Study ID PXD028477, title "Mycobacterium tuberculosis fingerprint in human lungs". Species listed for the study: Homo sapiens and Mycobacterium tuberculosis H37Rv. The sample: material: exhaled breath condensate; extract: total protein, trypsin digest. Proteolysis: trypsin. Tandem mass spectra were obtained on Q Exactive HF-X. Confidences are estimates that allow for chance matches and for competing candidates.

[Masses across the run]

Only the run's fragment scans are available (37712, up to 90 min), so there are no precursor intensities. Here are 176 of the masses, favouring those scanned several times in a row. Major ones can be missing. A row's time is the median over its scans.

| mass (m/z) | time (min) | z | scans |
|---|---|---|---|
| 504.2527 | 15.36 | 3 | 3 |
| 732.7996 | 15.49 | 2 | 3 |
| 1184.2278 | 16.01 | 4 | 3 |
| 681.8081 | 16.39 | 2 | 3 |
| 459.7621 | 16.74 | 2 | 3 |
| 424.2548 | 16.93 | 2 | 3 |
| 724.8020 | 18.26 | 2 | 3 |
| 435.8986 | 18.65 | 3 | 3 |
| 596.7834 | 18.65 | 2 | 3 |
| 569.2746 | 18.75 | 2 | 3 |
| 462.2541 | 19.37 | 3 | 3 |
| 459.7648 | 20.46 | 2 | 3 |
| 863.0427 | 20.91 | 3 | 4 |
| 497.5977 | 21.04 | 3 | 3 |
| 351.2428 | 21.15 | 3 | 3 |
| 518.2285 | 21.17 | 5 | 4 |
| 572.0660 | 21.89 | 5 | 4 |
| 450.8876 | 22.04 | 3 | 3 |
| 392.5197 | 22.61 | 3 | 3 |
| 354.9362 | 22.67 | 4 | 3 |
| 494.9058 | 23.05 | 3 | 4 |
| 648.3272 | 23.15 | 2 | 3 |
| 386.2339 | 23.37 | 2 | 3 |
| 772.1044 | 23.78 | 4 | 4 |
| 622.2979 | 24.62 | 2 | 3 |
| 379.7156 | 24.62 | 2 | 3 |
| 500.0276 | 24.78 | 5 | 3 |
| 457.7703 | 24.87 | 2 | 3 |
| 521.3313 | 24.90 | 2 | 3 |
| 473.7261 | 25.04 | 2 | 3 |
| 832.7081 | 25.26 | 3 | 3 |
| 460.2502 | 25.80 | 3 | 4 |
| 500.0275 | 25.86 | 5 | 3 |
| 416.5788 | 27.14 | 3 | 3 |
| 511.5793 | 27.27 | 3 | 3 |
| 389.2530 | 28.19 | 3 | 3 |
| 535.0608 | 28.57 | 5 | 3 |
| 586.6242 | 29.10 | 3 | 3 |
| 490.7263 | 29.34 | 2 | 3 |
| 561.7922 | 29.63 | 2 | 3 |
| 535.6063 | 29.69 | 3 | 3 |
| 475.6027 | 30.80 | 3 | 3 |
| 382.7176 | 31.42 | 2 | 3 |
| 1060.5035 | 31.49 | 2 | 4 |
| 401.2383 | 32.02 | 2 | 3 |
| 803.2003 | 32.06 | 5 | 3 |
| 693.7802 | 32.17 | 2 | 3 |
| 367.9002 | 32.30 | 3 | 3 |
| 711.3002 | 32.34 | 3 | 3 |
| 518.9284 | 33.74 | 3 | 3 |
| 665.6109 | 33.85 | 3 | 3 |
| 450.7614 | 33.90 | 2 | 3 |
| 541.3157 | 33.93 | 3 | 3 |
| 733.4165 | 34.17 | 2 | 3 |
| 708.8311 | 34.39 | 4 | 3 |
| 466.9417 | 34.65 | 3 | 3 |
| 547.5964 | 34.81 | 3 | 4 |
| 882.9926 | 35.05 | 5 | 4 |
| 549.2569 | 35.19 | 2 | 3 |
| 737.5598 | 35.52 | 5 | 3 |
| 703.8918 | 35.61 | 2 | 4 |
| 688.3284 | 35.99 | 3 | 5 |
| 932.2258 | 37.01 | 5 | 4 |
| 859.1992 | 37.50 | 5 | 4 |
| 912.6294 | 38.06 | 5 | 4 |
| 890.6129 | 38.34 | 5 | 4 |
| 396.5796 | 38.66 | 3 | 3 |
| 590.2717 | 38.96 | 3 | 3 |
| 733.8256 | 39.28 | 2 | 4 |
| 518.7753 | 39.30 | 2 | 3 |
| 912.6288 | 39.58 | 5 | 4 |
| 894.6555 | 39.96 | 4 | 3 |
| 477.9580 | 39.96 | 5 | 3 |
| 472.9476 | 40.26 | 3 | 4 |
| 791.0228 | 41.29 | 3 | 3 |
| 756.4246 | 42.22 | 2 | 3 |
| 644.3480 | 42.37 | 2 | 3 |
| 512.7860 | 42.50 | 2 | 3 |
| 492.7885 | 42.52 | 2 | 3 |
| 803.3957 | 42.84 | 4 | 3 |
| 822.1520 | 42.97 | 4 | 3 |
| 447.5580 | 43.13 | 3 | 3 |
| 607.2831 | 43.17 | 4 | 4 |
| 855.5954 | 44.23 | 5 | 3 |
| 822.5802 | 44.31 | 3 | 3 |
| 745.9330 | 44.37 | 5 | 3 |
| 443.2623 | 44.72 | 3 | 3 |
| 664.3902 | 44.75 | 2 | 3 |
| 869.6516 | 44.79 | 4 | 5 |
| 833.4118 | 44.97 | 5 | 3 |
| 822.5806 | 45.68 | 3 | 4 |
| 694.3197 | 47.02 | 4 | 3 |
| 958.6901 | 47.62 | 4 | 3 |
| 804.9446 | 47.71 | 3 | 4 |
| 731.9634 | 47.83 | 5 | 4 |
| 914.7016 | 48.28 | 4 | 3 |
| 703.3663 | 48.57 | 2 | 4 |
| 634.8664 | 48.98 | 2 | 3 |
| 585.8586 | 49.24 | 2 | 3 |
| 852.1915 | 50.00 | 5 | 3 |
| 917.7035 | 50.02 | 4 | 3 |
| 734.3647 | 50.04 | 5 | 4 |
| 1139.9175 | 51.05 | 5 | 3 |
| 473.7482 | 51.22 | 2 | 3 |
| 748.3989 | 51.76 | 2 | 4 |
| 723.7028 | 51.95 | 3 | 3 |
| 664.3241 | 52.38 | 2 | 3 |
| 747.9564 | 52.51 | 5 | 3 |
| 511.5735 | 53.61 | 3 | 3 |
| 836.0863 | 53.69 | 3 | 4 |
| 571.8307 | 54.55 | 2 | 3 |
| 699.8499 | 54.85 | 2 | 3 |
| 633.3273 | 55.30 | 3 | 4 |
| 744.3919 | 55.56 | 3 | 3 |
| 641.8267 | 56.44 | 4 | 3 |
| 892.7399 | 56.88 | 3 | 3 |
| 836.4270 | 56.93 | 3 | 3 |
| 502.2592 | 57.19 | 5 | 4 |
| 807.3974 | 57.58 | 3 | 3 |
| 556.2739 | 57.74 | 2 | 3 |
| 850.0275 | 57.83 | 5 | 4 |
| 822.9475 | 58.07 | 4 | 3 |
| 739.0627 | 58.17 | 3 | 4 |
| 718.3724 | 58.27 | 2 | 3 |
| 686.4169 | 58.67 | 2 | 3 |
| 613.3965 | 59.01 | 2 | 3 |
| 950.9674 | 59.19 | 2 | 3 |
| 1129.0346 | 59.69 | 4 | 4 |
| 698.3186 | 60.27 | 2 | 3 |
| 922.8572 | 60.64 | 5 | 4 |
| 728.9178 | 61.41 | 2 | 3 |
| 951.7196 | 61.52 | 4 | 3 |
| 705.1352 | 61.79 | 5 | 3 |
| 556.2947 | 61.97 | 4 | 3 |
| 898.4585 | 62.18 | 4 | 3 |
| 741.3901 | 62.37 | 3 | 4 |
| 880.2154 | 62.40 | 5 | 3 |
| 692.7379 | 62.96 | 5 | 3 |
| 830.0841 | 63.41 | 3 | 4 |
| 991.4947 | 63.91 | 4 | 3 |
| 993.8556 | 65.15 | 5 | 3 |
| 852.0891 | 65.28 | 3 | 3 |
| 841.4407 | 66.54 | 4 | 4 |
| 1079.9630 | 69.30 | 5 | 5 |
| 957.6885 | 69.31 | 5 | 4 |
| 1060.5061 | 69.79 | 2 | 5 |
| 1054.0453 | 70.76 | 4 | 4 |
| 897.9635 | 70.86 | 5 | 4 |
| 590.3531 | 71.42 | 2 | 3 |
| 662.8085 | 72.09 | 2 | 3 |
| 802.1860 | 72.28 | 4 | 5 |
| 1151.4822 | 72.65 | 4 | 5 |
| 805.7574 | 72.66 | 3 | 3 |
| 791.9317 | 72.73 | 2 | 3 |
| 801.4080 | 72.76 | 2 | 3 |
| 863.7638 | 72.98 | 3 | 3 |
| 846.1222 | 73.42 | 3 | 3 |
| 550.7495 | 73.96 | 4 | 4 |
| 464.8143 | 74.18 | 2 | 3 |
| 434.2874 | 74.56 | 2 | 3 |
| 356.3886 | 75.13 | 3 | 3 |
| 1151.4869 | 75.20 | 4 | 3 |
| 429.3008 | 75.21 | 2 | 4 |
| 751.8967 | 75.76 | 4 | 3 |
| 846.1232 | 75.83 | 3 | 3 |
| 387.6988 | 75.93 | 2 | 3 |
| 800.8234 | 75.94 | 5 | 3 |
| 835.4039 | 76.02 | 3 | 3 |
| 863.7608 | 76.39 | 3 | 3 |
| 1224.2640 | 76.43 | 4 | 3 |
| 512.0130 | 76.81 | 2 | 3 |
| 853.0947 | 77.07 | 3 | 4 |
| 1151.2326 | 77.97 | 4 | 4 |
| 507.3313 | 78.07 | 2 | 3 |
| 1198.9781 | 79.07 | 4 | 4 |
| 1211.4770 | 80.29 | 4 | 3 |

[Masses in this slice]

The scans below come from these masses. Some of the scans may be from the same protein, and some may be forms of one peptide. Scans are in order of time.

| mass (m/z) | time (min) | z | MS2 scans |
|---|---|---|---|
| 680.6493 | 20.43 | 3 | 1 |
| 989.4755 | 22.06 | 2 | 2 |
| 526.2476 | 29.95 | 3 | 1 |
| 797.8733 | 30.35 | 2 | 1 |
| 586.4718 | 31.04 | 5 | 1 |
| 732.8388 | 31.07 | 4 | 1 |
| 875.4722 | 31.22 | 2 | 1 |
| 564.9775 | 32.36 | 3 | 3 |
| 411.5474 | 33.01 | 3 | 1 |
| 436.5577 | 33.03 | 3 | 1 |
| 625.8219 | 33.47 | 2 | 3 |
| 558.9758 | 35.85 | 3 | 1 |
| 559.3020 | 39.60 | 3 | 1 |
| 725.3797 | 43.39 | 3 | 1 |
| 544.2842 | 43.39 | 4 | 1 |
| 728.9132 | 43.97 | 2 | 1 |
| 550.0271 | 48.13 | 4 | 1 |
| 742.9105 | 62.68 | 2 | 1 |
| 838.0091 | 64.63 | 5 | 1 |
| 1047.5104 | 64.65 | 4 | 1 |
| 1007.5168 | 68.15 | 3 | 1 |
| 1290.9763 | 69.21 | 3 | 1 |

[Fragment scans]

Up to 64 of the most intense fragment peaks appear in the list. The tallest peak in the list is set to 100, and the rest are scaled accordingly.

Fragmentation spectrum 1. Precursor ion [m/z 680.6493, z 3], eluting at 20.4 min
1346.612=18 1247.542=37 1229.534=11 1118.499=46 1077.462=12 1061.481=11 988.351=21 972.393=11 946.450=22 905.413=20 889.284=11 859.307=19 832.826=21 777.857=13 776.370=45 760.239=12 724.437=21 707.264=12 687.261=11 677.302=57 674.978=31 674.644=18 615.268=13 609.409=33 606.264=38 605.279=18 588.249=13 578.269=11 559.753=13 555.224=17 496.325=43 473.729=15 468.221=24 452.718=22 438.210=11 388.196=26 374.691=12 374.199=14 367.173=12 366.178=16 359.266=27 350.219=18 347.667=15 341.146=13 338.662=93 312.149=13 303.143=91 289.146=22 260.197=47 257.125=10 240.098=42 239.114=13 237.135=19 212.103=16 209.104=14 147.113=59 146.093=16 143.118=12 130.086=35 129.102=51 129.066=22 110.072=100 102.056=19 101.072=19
Peaks accounted for: y1 = 147.11, y2 = 260.20, y3 = 359.27, y4 = 496.33, y5 = 609.41, y6 = 724.44, y7 = 946.45, y7(2+) = 473.73, y8 = 1061.48, y9 = 1118.50, y9(2+) = 559.75, y10 = 1247.54, y11 = 1346.61, y13(2+) = 777.86, b2 = 257.13, b5(2+) = 312.15, b6(2+) = 347.67, y1-H2O = 129.10, y1-NH3 = 130.09, y10-H2O = 1229.53, y10-H2O(2+) = 615.27, b2-H2O = 239.11, b2-NH3 = 240.10, b3-NH3 = 341.15, b4-H2O = 468.22, b5-H2O = 605.28, b5-NH3 = 606.26, b5-H2O(2+) = 303.14, b6-NH3 = 677.30, b6-H2O(2+) = 338.66, b7-NH3 = 776.37, b7-H2O(2+) = 388.20, b8-NH3 = 905.41, b8-H2O(2+) = 452.72, b10-NH3 = 1077.46, b12-H2O(2+) = 707.26, b14-NH3(2+) = 832.83, a1 = 101.07, p-H2O(3+) = 674.64, p-NH3(3+) = 674.98, int HA = 209.10, int HV = 237.14, int IHV = 350.22, int DIH = 366.18, int TQH = 367.17, int TQHA = 438.21, immonium E = 102.06, immonium H = 110.07
Top hit: QQTQHAVEGDC[Cysteinyl]DIHVLK, 0.90

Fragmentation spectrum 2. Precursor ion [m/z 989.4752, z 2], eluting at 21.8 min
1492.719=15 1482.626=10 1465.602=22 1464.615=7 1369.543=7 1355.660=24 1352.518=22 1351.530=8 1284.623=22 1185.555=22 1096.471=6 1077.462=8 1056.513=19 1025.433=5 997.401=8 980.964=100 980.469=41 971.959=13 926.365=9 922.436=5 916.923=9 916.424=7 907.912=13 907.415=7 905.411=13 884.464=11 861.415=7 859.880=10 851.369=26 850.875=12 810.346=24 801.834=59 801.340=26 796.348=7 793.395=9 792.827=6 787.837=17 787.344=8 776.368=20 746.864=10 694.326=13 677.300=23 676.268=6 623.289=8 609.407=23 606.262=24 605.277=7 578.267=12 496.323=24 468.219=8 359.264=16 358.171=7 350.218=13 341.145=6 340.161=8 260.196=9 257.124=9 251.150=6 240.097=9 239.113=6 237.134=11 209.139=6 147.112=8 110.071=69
Relative to scan 1, the neutral mass is about 61.99 Da lighter. Recurring here: scan 1's b2, y1, y2, y3, y4 and y5. Shifted by that mass, divided by the ion's charge: that scan's y7 to 884.46, y9 to 1056.51, y10 to 1185.56, y11 to 1284.62, y13(2+) to 746.86.
Peaks accounted for: y1 = 147.11, y2 = 260.20, y3 = 359.26, y4 = 496.32, y5 = 609.41, y7 = 884.46, y9 = 1056.51, y10 = 1185.56, y11 = 1284.62, y12 = 1355.66, y13 = 1492.72, y13(2+) = 746.86, y15(2+) = 861.42, b2 = 257.12, b3 = 358.17, b5 = 623.29, b6 = 694.33, b7 = 793.40, b8 = 922.44, b12 = 1369.54, b13 = 1482.63, b14(2+) = 810.35, b15(2+) = 859.88, b16(2+) = 916.42, b2-H2O = 239.11, b2-NH3 = 240.10, b3-H2O = 340.16, b3-NH3 = 341.15, b4-H2O = 468.22, b5-H2O = 605.28, b5-NH3 = 606.26, b6-NH3 = 677.30, b7-NH3 = 776.37, b8-NH3 = 905.41, b10-NH3 = 1077.46, b12-H2O = 1351.53, b12-NH3 = 1352.52, b12-H2O(2+) = 676.27, b13-H2O = 1464.62, b13-NH3 = 1465.60, b14-H2O(2+) = 801.34, b14-NH3(2+) = 801.83, b15-H2O(2+) = 850.88, b15-NH3(2+) = 851.37, b16-H2O(2+) = 907.42, b16-NH3(2+) = 907.91, p-H2O(2+) = 980.47, p-NH3(2+) = 980.96, int HV-CO = 209.14, int HV = 237.13, int IH = 251.15, int IHV = 350.22, immonium H = 110.07, b16(2+) iso1 = 916.92
Top hit: QQTQHAVEGDC[Carbamidomethyl]DIHVLK, 0.99

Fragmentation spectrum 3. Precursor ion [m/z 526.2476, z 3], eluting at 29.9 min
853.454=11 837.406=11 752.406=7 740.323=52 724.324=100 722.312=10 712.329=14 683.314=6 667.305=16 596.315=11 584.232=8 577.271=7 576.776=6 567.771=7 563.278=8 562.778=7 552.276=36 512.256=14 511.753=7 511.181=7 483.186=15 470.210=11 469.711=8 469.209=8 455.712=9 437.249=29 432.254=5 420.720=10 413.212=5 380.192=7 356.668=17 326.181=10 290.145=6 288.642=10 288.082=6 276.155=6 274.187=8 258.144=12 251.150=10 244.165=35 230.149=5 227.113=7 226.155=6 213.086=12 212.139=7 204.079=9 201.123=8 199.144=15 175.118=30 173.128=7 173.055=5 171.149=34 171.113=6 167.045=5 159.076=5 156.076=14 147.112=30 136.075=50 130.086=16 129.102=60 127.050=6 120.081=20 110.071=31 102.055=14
Peaks accounted for: y1 = 175.12, y2 = 274.19, y3 = 437.25, y4 = 552.28, y5 = 667.31, y6 = 724.32, y7 = 837.41, b2 = 230.15, b6 = 740.32, b8(2+) = 455.71, b2-H2O = 212.14, b6-H2O = 722.31, a6 = 712.33, int GDD = 288.08, int YD[Dehydrated]SY = 511.18, immonium Y = 136.08
Top hit: KTYD[Dehydrated]SYLGDDYVR, 0.45; or KTYDS[Dehydrated]YLGDDYVR, 0.35; or KT[Dehydrated]YDSYLGDDYVR, 0.05
Same sequence; the site is what is uncertain.

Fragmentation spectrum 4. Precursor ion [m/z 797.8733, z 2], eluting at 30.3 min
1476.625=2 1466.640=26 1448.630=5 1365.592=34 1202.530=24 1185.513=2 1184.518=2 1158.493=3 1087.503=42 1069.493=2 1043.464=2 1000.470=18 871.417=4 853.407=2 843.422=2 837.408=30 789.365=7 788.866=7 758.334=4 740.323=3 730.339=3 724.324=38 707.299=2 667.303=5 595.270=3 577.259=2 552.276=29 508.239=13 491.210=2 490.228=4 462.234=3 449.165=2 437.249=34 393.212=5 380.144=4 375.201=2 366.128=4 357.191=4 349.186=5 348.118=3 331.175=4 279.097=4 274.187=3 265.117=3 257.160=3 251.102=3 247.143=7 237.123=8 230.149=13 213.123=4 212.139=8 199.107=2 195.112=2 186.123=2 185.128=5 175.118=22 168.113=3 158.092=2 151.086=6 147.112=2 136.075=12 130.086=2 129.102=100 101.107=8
Peaks accounted for: y1 = 175.12, y2 = 274.19, y3 = 437.25, y4 = 552.28, y5 = 667.30, y6 = 724.32, y7 = 837.41, y8 = 1000.47, y9 = 1087.50, y10 = 1202.53, y11 = 1365.59, y12 = 1466.64, b2 = 230.15, b3 = 393.21, b4 = 508.24, b5 = 595.27, b6 = 758.33, b7 = 871.42, b9 = 1043.46, b10 = 1158.49, y1-NH3 = 158.09, y2-NH3 = 257.16, y6-NH3 = 707.30, y9-H2O = 1069.49, y10-H2O = 1184.52, y10-NH3 = 1185.51, y12-H2O = 1448.63, b2-H2O = 212.14, b2-NH3 = 213.12, b3-H2O = 375.20, b4-H2O = 490.23, b4-NH3 = 491.21, b5-H2O = 577.26, b6-H2O = 740.32, b7-H2O = 853.41, a1 = 101.11, a6 = 730.34, a7 = 843.42, p-H2O(2+) = 788.87, p-NH3(2+) = 789.37, int TY-CO = 237.12, int SY = 251.10, int TY = 265.12, int YD = 279.10, int YDS-H2O = 348.12, int YDS = 366.13, int TYD = 380.14, immonium Y = 136.08
Top hit: KTYDSYLGDDYVR, 0.99

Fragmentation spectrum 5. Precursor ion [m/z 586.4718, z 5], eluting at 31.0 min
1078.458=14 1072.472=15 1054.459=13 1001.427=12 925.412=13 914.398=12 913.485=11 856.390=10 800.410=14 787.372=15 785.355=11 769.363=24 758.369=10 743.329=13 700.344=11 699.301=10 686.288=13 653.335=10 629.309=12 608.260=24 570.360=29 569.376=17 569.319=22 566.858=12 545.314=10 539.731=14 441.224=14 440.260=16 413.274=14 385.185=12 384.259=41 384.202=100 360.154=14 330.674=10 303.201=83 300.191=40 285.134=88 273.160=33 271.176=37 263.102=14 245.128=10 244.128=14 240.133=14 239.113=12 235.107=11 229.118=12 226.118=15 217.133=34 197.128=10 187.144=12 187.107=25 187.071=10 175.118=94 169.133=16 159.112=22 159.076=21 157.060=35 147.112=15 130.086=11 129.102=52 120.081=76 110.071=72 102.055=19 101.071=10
Peaks accounted for: y1 = 147.11, y5 = 545.31, y5(2+) = 273.16, y6(2+) = 330.67, y10 = 1078.46, y10(2+) = 539.73, y10(3+) = 360.15, y11(2+) = 608.26, y14(2+) = 743.33, b2 = 197.13, y1-H2O = 129.10, y1-NH3 = 130.09, y13-NH3(2+) = 699.30, a2 = 169.13, int AAT-H2O = 226.12, int AAT = 244.13, immonium Q = 101.07, immonium H = 110.07, immonium F = 120.08
Top hit: VPFDAATLHTSTAMAAQHGMDDDGRGQK, 0.90

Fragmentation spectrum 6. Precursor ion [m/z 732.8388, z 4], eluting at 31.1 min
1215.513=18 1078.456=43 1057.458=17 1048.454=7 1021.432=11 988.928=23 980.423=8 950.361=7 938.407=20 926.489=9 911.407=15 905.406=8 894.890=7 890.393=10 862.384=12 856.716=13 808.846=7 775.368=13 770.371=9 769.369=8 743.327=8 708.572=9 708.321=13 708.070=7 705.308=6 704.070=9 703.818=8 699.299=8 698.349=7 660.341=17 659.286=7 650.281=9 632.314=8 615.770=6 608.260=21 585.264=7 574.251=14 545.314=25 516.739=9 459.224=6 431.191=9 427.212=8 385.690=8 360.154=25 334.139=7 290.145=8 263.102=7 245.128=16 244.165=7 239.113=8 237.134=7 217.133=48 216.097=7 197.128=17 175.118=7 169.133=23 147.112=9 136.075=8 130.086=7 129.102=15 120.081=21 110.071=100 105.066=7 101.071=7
Same neutral mass as scan 5, at another charge and at about the same time. Recurring here: that scan's b2, y1, y5, y10, y10(3+), y11(2+) and y14(2+).
Peaks accounted for: y1 = 147.11, y5 = 545.31, y6 = 660.34, y7 = 775.37, y8 = 890.39, y9 = 1021.43, y10 = 1078.46, y10(3+) = 360.15, y11 = 1215.51, y11(2+) = 608.26, y14(2+) = 743.33, y15(2+) = 808.85, y17(2+) = 894.89, y18(2+) = 938.41, y19(2+) = 988.93, y20(2+) = 1057.46, y20(3+) = 705.31, y25(3+) = 862.38, y26(3+) = 911.41, y27(4+) = 708.07, b2 = 197.13, b4 = 459.22, y1-H2O = 129.10, y1-NH3 = 130.09, y13-NH3(2+) = 699.30, y19-NH3(2+) = 980.42, y20-H2O(2+) = 1048.45, a2 = 169.13, int PF-CO = 217.13, int HT = 239.11, int PF = 245.13, int FD = 263.10, int FDA = 334.14, int PFDA = 431.19, immonium Q = 101.07, immonium H = 110.07, immonium F = 120.08, y27(4+) iso1 = 708.32, y27(4+) iso2 = 708.57
Top hit: VPFDAATLHTSTAMAAQHGMDDDGRGQK, 0.99

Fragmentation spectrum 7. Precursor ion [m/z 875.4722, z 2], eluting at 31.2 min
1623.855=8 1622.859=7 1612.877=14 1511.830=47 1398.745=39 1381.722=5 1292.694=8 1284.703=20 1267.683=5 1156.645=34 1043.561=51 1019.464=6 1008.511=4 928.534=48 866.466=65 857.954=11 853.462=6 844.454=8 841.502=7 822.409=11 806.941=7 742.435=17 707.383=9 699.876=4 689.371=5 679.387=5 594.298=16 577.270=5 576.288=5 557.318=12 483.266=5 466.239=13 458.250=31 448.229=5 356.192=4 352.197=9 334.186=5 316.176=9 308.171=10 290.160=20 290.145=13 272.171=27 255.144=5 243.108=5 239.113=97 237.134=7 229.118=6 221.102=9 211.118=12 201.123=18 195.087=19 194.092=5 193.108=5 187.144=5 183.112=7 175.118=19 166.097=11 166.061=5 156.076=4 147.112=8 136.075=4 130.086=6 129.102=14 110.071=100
Peaks accounted for: y1 = 175.12, y2 = 272.17, y3 = 458.25, y4 = 557.32, y5 = 742.44, y6 = 841.50, y7 = 928.53, y8 = 1043.56, y9 = 1156.65, y10 = 1284.70, y11 = 1398.75, y11(2+) = 699.88, y12 = 1511.83, y13 = 1612.88, y13(2+) = 806.94, b2 = 239.11, b3 = 352.20, b4 = 466.24, b5 = 594.30, b6 = 707.38, b7 = 822.41, b9 = 1008.51, b11 = 1292.69, y2-NH3 = 255.14, y10-NH3 = 1267.68, y11-NH3 = 1381.72, b2-H2O = 221.10, b3-H2O = 334.19, b4-H2O = 448.23, b5-H2O = 576.29, b5-NH3 = 577.27, b6-H2O = 689.37, a2 = 211.12, a6 = 679.39, p-H2O(2+) = 866.47, int ID-CO = 201.12, int ID = 229.12, int NQ = 243.11, int LNQ = 356.19, immonium H = 110.07
Top hit: HTLNQIDSVK[Carbamidomethyl]VWPR, 0.90

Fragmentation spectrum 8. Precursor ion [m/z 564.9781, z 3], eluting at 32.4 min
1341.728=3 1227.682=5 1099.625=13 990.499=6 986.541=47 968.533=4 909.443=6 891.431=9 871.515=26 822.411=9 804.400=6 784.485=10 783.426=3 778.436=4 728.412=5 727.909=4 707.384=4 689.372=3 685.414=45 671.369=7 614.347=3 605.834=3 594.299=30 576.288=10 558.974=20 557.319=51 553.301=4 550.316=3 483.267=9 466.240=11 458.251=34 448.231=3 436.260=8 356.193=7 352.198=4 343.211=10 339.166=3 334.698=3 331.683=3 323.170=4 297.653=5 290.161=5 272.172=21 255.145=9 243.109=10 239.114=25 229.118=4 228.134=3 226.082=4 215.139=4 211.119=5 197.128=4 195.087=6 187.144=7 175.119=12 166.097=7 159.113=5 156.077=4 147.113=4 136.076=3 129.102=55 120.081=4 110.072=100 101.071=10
Relative to scan 7, this peptide measures about 57.02 Da lighter. The peaks in common include that scan's b4, b5, b6, b7, y1, y2, y3 and y4. Shifted by that mass: that scan's y5 to 685.41, y6 to 784.49, y7 to 871.52, y8 to 986.54, y9 to 1099.63.
Peaks accounted for: y1 = 175.12, y2 = 272.17, y3 = 458.25, y4 = 557.32, y5 = 685.41, y5(2+) = 343.21, y6 = 784.49, y7 = 871.52, y7(2+) = 436.26, y8 = 986.54, y9 = 1099.63, y9(2+) = 550.32, y10 = 1227.68, y10(2+) = 614.35, y11 = 1341.73, y11(2+) = 671.37, y12(2+) = 727.91, y13(2+) = 778.44, b2 = 239.11, b3 = 352.20, b4 = 466.24, b5 = 594.30, b5(2+) = 297.65, b6 = 707.38, b7 = 822.41, b8 = 909.44, y2-NH3 = 255.15, y5-NH3(2+) = 334.70, y8-H2O = 968.53, y10-NH3(2+) = 605.83, b4-H2O = 448.23, b5-H2O = 576.29, b6-H2O = 689.37, b7-H2O = 804.40, b8-H2O = 891.43, b9-H2O = 990.50, a2 = 211.12, p-H2O(3+) = 558.97, int TL-CO = 187.14, int TL-H2O = 197.13, int TL = 215.14, int LN = 228.13, int ID = 229.12, int NQ = 243.11, int LNQ = 356.19, immonium Q = 101.07, immonium H = 110.07, y12(2+) iso1 = 728.41
Top hit: HTLNQIDSVKVWPR, 0.99

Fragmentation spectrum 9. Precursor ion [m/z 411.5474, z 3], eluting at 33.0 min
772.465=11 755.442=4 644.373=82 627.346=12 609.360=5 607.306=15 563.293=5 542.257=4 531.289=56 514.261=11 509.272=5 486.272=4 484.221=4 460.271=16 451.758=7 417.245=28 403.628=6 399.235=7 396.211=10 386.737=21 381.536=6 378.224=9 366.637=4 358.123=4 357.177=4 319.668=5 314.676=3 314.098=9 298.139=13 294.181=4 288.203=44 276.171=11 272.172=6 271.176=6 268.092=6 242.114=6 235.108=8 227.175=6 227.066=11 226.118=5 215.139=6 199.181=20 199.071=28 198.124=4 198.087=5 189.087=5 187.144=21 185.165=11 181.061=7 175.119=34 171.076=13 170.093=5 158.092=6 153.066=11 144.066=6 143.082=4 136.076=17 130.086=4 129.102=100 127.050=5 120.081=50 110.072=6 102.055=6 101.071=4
Peaks accounted for: y1 = 175.12, y2 = 288.20, y3 = 417.25, y4 = 531.29, y5 = 644.37, y6 = 772.47, y6(2+) = 386.74, y7(2+) = 460.27, b2 = 199.07, b3 = 314.10, y1-NH3 = 158.09, y2-NH3 = 271.18, y3-H2O = 399.24, y4-NH3 = 514.26, y5-NH3 = 627.35, y6-NH3 = 755.44, y6-NH3(2+) = 378.22, y7-NH3(2+) = 451.76, y8-NH3(2+) = 509.27, b2-H2O = 181.06, a2 = 171.08, int FK = 276.17, int LNE = 357.18, immonium E = 102.06, immonium F = 120.08
Top hit: D[Dehydrated]TDFKLNELR, 0.45; or DT[Dehydrated]DFKLNELR, 0.40; or none of these, 0.15
Same sequence; the site is what is uncertain.

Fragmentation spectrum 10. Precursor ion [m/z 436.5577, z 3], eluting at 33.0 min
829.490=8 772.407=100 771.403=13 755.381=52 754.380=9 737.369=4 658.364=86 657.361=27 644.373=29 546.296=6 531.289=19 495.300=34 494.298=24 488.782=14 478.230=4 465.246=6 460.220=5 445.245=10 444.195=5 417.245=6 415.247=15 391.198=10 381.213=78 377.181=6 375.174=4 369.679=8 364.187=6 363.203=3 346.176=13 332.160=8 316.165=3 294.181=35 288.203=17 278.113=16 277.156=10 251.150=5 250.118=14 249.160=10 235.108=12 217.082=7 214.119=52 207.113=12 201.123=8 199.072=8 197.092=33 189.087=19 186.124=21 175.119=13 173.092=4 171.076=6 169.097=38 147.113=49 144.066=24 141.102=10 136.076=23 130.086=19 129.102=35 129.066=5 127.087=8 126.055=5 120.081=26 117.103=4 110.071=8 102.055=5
Peaks accounted for: y1 = 175.12, y2 = 288.20, y3 = 417.25, y4 = 531.29, y5 = 644.37, y6 = 829.49, y6(2+) = 415.25, y7(2+) = 488.78, y8(2+) = 546.30, b2 = 217.08, b2-H2O = 199.07, a2 = 189.09, immonium E = 102.06, immonium F = 120.08
Top hit: DTDFK[Carbamidomethyl]LNELR, 0.90

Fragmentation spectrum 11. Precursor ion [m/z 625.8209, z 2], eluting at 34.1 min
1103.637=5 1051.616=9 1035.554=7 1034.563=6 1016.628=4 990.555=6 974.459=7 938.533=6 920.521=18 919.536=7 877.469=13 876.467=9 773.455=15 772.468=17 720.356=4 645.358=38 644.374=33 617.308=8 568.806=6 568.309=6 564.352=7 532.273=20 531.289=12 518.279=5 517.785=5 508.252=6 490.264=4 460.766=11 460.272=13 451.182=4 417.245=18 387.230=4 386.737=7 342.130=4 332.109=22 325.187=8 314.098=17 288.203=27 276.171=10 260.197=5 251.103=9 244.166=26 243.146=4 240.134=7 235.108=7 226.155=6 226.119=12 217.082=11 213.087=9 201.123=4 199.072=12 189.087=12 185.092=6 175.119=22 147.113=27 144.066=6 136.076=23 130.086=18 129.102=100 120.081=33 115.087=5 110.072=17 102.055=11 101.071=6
Compared with scan 10, the neutral mass is about 57.02 Da lighter. Recurring here: that scan's b2, y1, y2, y3, y4 and y5. Shifted by that mass, divided by the ion's charge: that scan's y6 to 772.47, y6(2+) to 386.74, y7(2+) to 460.27, y8(2+) to 517.79.
Peaks accounted for: y1 = 175.12, y2 = 288.20, y3 = 417.25, y4 = 531.29, y5 = 644.37, y6 = 772.47, y6(2+) = 386.74, y7 = 919.54, y7(2+) = 460.27, y8 = 1034.56, y8(2+) = 517.79, y9(2+) = 568.31, b2 = 217.08, b3 = 332.11, b6 = 720.36, b2-H2O = 199.07, b3-H2O = 314.10, a2 = 189.09, p-NH3(2+) = 617.31, immonium E = 102.06, immonium F = 120.08, y9(2+) iso1 = 568.81
Top hit: DTDFKLNELR, 0.99

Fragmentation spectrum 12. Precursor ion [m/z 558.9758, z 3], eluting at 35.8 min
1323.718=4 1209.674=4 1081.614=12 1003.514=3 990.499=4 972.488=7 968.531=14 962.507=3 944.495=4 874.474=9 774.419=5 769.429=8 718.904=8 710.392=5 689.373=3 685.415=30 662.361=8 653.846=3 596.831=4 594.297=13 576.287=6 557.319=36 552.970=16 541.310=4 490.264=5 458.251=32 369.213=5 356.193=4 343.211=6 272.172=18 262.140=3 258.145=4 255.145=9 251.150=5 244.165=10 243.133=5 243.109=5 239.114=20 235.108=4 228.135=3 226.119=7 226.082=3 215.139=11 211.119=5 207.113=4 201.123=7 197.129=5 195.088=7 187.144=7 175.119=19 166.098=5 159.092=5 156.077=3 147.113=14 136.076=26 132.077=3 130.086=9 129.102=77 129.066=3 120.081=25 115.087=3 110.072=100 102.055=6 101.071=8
Relative to scan 8, the neutral mass is about 18.01 Da lighter. Shared peaks include scan 8's b2, b5, y1, y2, y3, y4, y5 and y5(2+). Shifted by that mass, divided by the ion's charge: that scan's y8 to 968.53, y9 to 1081.61, y9(2+) to 541.31, y10 to 1209.67, y11 to 1323.72.
Peaks accounted for: y1 = 175.12, y2 = 272.17, y3 = 458.25, y4 = 557.32, y5 = 685.42, y5(2+) = 343.21, y8 = 968.53, y9 = 1081.61, y9(2+) = 541.31, y10 = 1209.67, y11 = 1323.72, y11(2+) = 662.36, y12(2+) = 718.90, y13(2+) = 769.43, b2 = 239.11, b5 = 594.30, b9 = 990.50, y2-NH3 = 255.15, y10-NH3(2+) = 596.83, y11-NH3(2+) = 653.85, y12-NH3(2+) = 710.39, b5-H2O = 576.29, b6-H2O = 689.37, b9-H2O = 972.49, a2 = 211.12, a9 = 962.51, p-H2O(3+) = 552.97, int TL-CO = 187.14, int TL-H2O = 197.13, int TL = 215.14, int LN = 228.14, int NQ = 243.11, int LNQ = 356.19, immonium Q = 101.07, immonium H = 110.07, immonium W = 159.09
Top hit: HTLNQID[Dehydrated]SVKVWPR, 0.50; or HTLNQIDS[Dehydrated]VKVWPR, 0.40
Same sequence; the site is what is uncertain.

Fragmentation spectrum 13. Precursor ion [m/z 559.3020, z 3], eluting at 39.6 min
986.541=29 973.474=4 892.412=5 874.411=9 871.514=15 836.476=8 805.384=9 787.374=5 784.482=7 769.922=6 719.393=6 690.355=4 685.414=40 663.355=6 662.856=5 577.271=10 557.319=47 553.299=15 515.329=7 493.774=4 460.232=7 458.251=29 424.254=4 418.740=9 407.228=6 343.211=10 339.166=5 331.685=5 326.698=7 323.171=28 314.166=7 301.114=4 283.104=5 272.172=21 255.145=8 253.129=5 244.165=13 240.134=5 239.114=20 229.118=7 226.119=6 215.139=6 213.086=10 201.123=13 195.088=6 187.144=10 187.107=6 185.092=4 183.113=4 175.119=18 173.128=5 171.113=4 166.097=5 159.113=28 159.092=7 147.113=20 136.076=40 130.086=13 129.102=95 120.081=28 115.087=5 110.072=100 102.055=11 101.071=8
Peaks accounted for: y1 = 175.12, y2 = 272.17, y3 = 458.25, y4 = 557.32, y5 = 685.41, y5(2+) = 343.21, y6 = 784.48, y7 = 871.51, y8 = 986.54, y8(2+) = 493.77, y11(2+) = 662.86, y12(2+) = 719.39, y13(2+) = 769.92, b2 = 239.11, b5 = 577.27, b6 = 690.36, b7 = 805.38, b8 = 892.41, y2-NH3 = 255.15, b7-H2O = 787.37, b8-H2O = 874.41, b9-H2O = 973.47, p-H2O(3+) = 553.30, int SV-CO = 159.11, int SV = 187.11, int TL-CO = 187.14, int ID-CO = 201.12, int TL = 215.14, int ID = 229.12, int LN[Ammonia-loss]Q = 339.17, immonium Q = 101.07, immonium H = 110.07, immonium W = 159.09, y11(2+) iso1 = 663.36
Top hit: HTLN[Ammonia-loss]QIDSVKVWPR, 0.45; or HTLNQ[Ammonia-loss]IDSVKVWPR, 0.30; or none of these, 0.25
Same sequence; the site is what is uncertain.

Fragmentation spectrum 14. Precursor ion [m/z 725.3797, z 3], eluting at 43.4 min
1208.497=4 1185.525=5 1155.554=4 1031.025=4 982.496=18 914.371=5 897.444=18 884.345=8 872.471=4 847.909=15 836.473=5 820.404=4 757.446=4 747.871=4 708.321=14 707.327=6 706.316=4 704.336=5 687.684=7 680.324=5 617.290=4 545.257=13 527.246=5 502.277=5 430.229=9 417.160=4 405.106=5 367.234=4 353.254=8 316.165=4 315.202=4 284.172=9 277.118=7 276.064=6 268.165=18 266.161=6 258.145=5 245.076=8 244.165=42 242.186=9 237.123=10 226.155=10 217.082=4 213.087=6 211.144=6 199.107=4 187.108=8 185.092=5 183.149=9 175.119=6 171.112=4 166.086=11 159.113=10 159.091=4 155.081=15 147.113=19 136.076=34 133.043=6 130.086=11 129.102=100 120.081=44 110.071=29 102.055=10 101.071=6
Peaks accounted for: y1 = 147.11, y2 = 284.17, y4 = 502.28, y6 = 704.34, y13(2+) = 747.87, y15(2+) = 847.91, y16(2+) = 897.44, y18(2+) = 982.50, y19(2+) = 1031.03, y19(3+) = 687.68, b2 = 211.14, b3 = 268.17, y1-H2O = 129.10, y1-NH3 = 130.09, y2-H2O = 266.16, a2 = 183.15, int PGIV = 367.23, immonium E = 102.06, immonium H = 110.07, immonium F = 120.08, immonium Y = 136.08
Top hit: LPGIVAEGRSDLYVSDAFHK, 0.99

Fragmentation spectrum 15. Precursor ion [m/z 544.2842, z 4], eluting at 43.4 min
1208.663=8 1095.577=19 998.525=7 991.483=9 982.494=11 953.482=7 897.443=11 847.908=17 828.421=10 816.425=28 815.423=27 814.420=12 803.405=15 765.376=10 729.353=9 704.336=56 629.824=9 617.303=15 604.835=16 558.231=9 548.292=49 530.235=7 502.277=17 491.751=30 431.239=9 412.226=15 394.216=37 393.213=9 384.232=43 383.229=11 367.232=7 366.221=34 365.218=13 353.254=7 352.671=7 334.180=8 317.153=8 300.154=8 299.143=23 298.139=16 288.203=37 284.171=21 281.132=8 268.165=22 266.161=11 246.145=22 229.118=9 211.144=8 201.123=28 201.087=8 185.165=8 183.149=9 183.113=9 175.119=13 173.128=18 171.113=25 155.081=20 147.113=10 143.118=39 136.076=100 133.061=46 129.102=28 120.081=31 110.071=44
The same neutral mass as scan 14, in a different charge state and at about the same time. The peaks in common include scan 14's b3, y1, y2, y4, y6, y15(2+), y16(2+) and y18(2+).
Peaks accounted for: y1 = 147.11, y2 = 284.17, y3 = 431.24, y4 = 502.28, y5 = 617.30, y6 = 704.34, y6(2+) = 352.67, y7 = 803.41, y15(2+) = 847.91, y16(2+) = 897.44, y18(2+) = 982.49, y18(4+) = 491.75, b2 = 211.14, b3 = 268.17, b11 = 1095.58, b11(2+) = 548.29, b12 = 1208.66, b12(2+) = 604.84, y1-H2O = 129.10, y2-H2O = 266.16, b16-NH3(2+) = 828.42, a2 = 183.15, int GI-CO = 143.12, int PG = 155.08, int GI = 171.11, int AE = 201.09, int DL-CO = 201.12, int DL = 229.12, int VAE = 300.15, int PGIV = 367.23, immonium H = 110.07, immonium F = 120.08, immonium Y = 136.08
Top hit: LPGIVAEGRSDLYVSDAFHK, 0.99

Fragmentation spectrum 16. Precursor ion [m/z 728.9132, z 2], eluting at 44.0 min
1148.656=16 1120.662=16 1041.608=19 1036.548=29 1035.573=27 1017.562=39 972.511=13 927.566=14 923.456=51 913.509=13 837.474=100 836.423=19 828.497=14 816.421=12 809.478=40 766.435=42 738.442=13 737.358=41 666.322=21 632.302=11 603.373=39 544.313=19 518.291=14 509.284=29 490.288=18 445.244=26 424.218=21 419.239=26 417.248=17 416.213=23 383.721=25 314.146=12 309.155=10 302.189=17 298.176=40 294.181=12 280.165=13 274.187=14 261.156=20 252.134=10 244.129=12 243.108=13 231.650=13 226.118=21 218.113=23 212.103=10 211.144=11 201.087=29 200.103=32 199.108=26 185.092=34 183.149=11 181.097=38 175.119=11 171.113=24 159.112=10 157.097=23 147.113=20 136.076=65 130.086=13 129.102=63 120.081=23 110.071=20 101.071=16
Peaks accounted for: y2 = 218.11, y4 = 416.21, y9 = 913.51, b2 = 185.09, b3 = 298.18, b4 = 445.24, b5 = 544.31, b8 = 828.50, b9 = 927.57, b10 = 1041.61, y2-H2O = 200.10, y2-NH3 = 201.09, b3-H2O = 280.17, a2 = 157.10, a4 = 417.25, immonium Q = 101.07, immonium F = 120.08
Top hit: SPLFVGKVVNPTQA, 0.99
Further peaks fit a co-eluting peptide: RHPVLYAPTILSVANQYNK (3+), giving y1 = 147.11, y2 = 261.16, y3 = 424.22, b4 = 490.29, b5 = 603.37, y5 = 666.32, y6 = 737.36, b6 = 766.44, y7 = 836.42, b7 = 837.47, y8 = 923.46, b9 = 1035.57, y9 = 1036.55, b10 = 1148.66

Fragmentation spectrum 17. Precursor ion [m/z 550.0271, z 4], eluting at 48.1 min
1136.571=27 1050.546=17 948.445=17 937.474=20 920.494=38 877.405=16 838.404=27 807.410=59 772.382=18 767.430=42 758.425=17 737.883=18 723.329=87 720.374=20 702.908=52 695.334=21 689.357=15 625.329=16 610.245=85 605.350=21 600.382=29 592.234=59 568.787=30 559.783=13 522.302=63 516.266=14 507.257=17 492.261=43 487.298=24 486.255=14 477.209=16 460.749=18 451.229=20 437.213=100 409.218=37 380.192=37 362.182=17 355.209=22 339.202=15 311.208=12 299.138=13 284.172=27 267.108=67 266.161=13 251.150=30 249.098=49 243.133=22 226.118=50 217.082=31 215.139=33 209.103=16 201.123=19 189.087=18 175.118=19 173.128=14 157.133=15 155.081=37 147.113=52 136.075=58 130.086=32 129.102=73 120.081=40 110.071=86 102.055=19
Peaks accounted for: y1 = 147.11, y2 = 284.17, y3 = 355.21, y4 = 492.26, y5 = 605.35, y6 = 720.37, y7 = 807.41, y8 = 920.49, y8(2+) = 460.75, y10 = 1136.57, y10(2+) = 568.79, y11(2+) = 625.33, y13(2+) = 689.36, y14(2+) = 737.88, b2 = 267.11, b3 = 380.19, b5 = 610.25, b6 = 723.33, b8 = 877.41, b9 = 948.45, y1-H2O = 129.10, y1-NH3 = 130.09, y2-H2O = 266.16, y9-H2O(2+) = 516.27, y10-H2O(2+) = 559.78, b2-H2O = 249.10, b3-H2O = 362.18, b4-H2O = 477.21, b5-H2O = 592.23, a1 = 102.06, a6 = 695.33, int PG = 155.08, int LS-CO = 173.13, int SE-CO = 189.09, int LS = 201.12, int HA = 209.10, int EL-CO = 215.14, int SE = 217.08, int PGA = 226.12, int EL = 243.13, int HL = 251.15, int LPGA = 339.20, int DLHA = 437.21, immonium H = 110.07
Top hit: EHLDDLPGALSELSDLHAHK, 0.99

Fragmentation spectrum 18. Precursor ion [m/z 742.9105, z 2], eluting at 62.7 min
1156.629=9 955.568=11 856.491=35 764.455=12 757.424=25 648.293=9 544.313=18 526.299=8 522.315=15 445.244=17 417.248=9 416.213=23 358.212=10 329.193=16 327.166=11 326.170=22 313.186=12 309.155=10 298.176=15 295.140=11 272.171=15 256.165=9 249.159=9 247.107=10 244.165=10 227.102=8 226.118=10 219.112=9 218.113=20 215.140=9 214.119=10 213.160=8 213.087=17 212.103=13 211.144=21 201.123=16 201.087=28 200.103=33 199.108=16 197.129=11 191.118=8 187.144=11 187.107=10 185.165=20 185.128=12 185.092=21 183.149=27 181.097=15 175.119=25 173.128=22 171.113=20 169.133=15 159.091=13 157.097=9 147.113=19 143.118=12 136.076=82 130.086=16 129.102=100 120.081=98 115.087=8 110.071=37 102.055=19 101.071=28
Compared with scan 16, the neutral mass is about 27.99 Da heavier. Shared peaks include scan 16's b2, b3, b4, b5, y2 and y4. Moved by the same mass: scan 16's b8 to 856.49, b9 to 955.57.
Peaks accounted for: y2 = 218.11, y4 = 416.21, b2 = 185.09, b3 = 298.18, b4 = 445.24, b5 = 544.31, b7 = 757.42, b8 = 856.49, b9 = 955.57, y2-H2O = 200.10, y2-NH3 = 201.09, b5-H2O = 526.30, a2 = 157.10, a4 = 417.25, int PTQ-H2O = 309.16, int VGK[Formyl] = 313.19, int PTQ = 327.17, int PLF = 358.21, immonium Q = 101.07, immonium F = 120.08
Top hit: SPLFVGK[Formyl]VVNPTQA, 0.90

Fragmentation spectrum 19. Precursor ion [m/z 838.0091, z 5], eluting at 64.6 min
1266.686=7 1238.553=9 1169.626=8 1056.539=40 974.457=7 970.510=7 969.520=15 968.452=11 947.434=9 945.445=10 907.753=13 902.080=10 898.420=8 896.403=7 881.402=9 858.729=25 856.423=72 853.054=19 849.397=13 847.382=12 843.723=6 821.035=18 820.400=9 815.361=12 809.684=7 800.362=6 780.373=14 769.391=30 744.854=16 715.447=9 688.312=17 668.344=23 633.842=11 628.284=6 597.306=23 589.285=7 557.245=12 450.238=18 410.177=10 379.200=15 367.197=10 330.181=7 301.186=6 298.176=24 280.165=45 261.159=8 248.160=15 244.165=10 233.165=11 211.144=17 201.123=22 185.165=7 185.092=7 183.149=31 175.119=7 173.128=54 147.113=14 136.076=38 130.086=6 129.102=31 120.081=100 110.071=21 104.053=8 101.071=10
Peaks accounted for: y1 = 147.11, y2 = 248.16, y3 = 379.20, y4 = 450.24, y5 = 597.31, y6 = 668.34, y7 = 769.39, y8 = 856.42, y10 = 1056.54, y11 = 1169.63, b4 = 410.18, b5 = 557.25, b6 = 628.28, b8 = 800.36, b9 = 947.43, b11 = 1238.55, b12(2+) = 688.31, b13(2+) = 744.85, b14(2+) = 780.37, b16(2+) = 881.40, b17(2+) = 945.45, b22(3+) = 815.36, b23(3+) = 853.05, b24(3+) = 902.08, y1-H2O = 129.10, y1-NH3 = 130.09, int LS-CO = 173.13, int LS = 201.12, int IF-CO = 233.17, int IF = 261.16, immonium Q = 101.07, immonium M = 104.05, immonium H = 110.07, immonium F = 120.08, immonium Y = 136.08
Top hit: ANSHFATAFYQHLADSKNNN[Ammonia-loss]DNIFLSP[Oxidation]LSISTAFAMTK, 0.40; or none of these, 0.60

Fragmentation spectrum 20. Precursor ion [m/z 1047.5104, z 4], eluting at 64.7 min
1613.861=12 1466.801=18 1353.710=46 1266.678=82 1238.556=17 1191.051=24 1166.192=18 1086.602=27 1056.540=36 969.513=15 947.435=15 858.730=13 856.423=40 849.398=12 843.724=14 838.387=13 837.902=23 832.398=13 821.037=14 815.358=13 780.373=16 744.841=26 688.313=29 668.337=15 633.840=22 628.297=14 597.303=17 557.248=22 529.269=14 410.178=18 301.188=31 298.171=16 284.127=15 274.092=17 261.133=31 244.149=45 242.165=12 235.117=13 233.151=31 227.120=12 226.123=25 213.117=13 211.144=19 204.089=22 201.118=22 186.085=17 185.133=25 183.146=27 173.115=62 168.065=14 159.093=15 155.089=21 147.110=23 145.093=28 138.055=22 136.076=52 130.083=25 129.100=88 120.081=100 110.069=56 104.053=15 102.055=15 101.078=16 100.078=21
Peaks accounted for: y1 = 147.11, y5 = 597.30, y6 = 668.34, y8 = 856.42, y9 = 969.51, y10 = 1056.54, y12 = 1266.68, y12(2+) = 633.84, y13 = 1353.71, y14 = 1466.80, y15 = 1613.86, b2 = 186.09, b4 = 410.18, b5 = 557.25, b9 = 947.44, b11 = 1238.56, b12(2+) = 688.31, b14(2+) = 780.37, b22(3+) = 821.04, b23(3+) = 858.73, y1-H2O = 129.10, int PL = 211.14, immonium M = 104.05, immonium H = 110.07, immonium F = 120.08, immonium Y = 136.08
Top hit: ANSHFATAFYQHLADSKNNNDNIFLSPLSISTAFAMTK, 0.99

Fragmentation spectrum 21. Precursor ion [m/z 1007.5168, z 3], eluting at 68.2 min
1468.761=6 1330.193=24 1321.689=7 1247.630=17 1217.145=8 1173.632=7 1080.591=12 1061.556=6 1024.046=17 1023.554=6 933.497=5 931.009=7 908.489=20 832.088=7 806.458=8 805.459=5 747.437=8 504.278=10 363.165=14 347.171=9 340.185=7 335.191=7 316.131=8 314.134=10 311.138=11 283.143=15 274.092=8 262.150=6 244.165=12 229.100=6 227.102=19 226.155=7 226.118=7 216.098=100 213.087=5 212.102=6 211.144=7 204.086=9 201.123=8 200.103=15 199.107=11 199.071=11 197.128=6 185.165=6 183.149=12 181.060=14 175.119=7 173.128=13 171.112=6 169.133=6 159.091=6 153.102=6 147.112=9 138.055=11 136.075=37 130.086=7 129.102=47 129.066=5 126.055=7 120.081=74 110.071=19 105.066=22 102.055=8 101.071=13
Peaks accounted for: y1 = 147.11, y3 = 335.19, y7 = 747.44, y9 = 933.50, y10 = 1061.56, y18(2+) = 1023.55, b2 = 216.10, b3 = 363.17, y1-H2O = 129.10, y1-NH3 = 130.09, b2-NH3 = 199.07, int PES = 314.13, immonium Q = 101.07, immonium E = 102.06, immonium F = 120.08, immonium W = 159.09
Top hit: SQFPESWLWTVIEDLKQADKNGISTK, 0.90

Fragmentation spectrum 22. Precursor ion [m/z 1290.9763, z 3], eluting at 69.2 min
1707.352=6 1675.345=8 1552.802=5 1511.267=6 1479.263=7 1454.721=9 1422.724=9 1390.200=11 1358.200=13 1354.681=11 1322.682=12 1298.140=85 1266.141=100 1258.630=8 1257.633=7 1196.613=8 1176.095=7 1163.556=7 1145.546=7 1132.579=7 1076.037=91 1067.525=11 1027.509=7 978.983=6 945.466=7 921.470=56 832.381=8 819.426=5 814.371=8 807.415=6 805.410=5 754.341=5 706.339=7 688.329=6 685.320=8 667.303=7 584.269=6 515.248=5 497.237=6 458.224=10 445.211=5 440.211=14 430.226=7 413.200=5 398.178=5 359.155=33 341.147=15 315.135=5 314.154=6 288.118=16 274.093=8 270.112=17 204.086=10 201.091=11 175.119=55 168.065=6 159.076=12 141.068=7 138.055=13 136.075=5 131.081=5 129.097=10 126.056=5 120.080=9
Peaks accounted for: y1 = 175.12, y9 = 1196.61, y12(2+) = 807.42, y14(2+) = 921.47, y15(2+) = 978.98, y16(2+) = 1027.51, y17(2+) = 1076.04, y18(2+) = 1132.58, y19(2+) = 1176.10, y21(2+) = 1298.14, y22(2+) = 1354.68, y23(2+) = 1390.20, y24(2+) = 1454.72, y25(2+) = 1511.27, y29(2+) = 1707.35, b2 = 159.08, b3 = 288.12, b4 = 359.16, b5 = 458.22, b6 = 515.25, b12 = 1163.56, y17-NH3(2+) = 1067.53, y21-CH4SO(2+) = 1266.14, y22-CH4SO(2+) = 1322.68, y23-CH4SO(2+) = 1358.20, y24-CH4SO(2+) = 1422.72, y25-CH4SO(2+) = 1479.26, y29-CH4SO(2+) = 1675.35, b2-H2O = 141.07, b4-H2O = 341.15, b5-H2O = 440.21, b6-H2O = 497.24, b7-H2O = 584.27, b8-H2O = 685.32, b9-H2O = 832.38, b10-H2O = 945.47, b12-H2O = 1145.55, b13-H2O = 1258.63, a2 = 131.08, a5 = 430.23, int IPM[Oxidation]S = 445.21, immonium F = 120.08, immonium Y = 136.08
Top hit: GTEAVGSTFLEAIPM[Oxidation]SLPPDVEFNRPFLC[Carbamidomethyl]ILYDR, 0.99

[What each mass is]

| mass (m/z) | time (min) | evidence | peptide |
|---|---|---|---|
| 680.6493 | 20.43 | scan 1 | QQTQHAVEGDC[Cysteinyl]DIHVLK |
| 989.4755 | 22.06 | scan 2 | QQTQHAVEGDC[Carbamidomethyl]DIHVLK |
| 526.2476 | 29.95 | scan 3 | KTYD[Dehydrated]SYLGDDYVR (site uncertain) |
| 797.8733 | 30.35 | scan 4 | KTYDSYLGDDYVR |
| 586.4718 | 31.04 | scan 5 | VPFDAATLHTSTAMAAQHGMDDDGRGQK |
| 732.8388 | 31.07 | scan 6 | VPFDAATLHTSTAMAAQHGMDDDGRGQK |
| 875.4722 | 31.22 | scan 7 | HTLNQIDSVK[Carbamidomethyl]VWPR |
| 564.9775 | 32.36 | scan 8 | HTLNQIDSVKVWPR |
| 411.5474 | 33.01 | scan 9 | D[Dehydrated]TDFKLNELR (site uncertain) |
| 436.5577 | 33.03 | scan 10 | DTDFK[Carbamidomethyl]LNELR |
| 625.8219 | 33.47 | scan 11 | DTDFKLNELR |
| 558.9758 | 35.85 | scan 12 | HTLNQID[Dehydrated]SVKVWPR (site uncertain) |
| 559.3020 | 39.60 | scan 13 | HTLN[Ammonia-loss]QIDSVKVWPR (only a guess) |
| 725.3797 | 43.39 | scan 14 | LPGIVAEGRSDLYVSDAFHK |
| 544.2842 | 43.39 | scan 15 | LPGIVAEGRSDLYVSDAFHK |
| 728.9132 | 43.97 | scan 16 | SPLFVGKVVNPTQA |
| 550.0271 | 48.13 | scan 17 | EHLDDLPGALSELSDLHAHK |
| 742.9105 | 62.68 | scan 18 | SPLFVGK[Formyl]VVNPTQA |
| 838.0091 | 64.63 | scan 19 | ANSHFATAFYQHLADSKNNN[Ammonia-loss]DNIFLSP[Oxidation]LSISTAFAMTK (only a guess) |
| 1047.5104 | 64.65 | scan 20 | ANSHFATAFYQHLADSKNNNDNIFLSPLSISTAFAMTK |
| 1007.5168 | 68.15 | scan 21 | SQFPESWLWTVIEDLKQADKNGISTK |
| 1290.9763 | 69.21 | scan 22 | GTEAVGSTFLEAIPM[Oxidation]SLPPDVEFNRPFLC[Carbamidomethyl]ILYDR |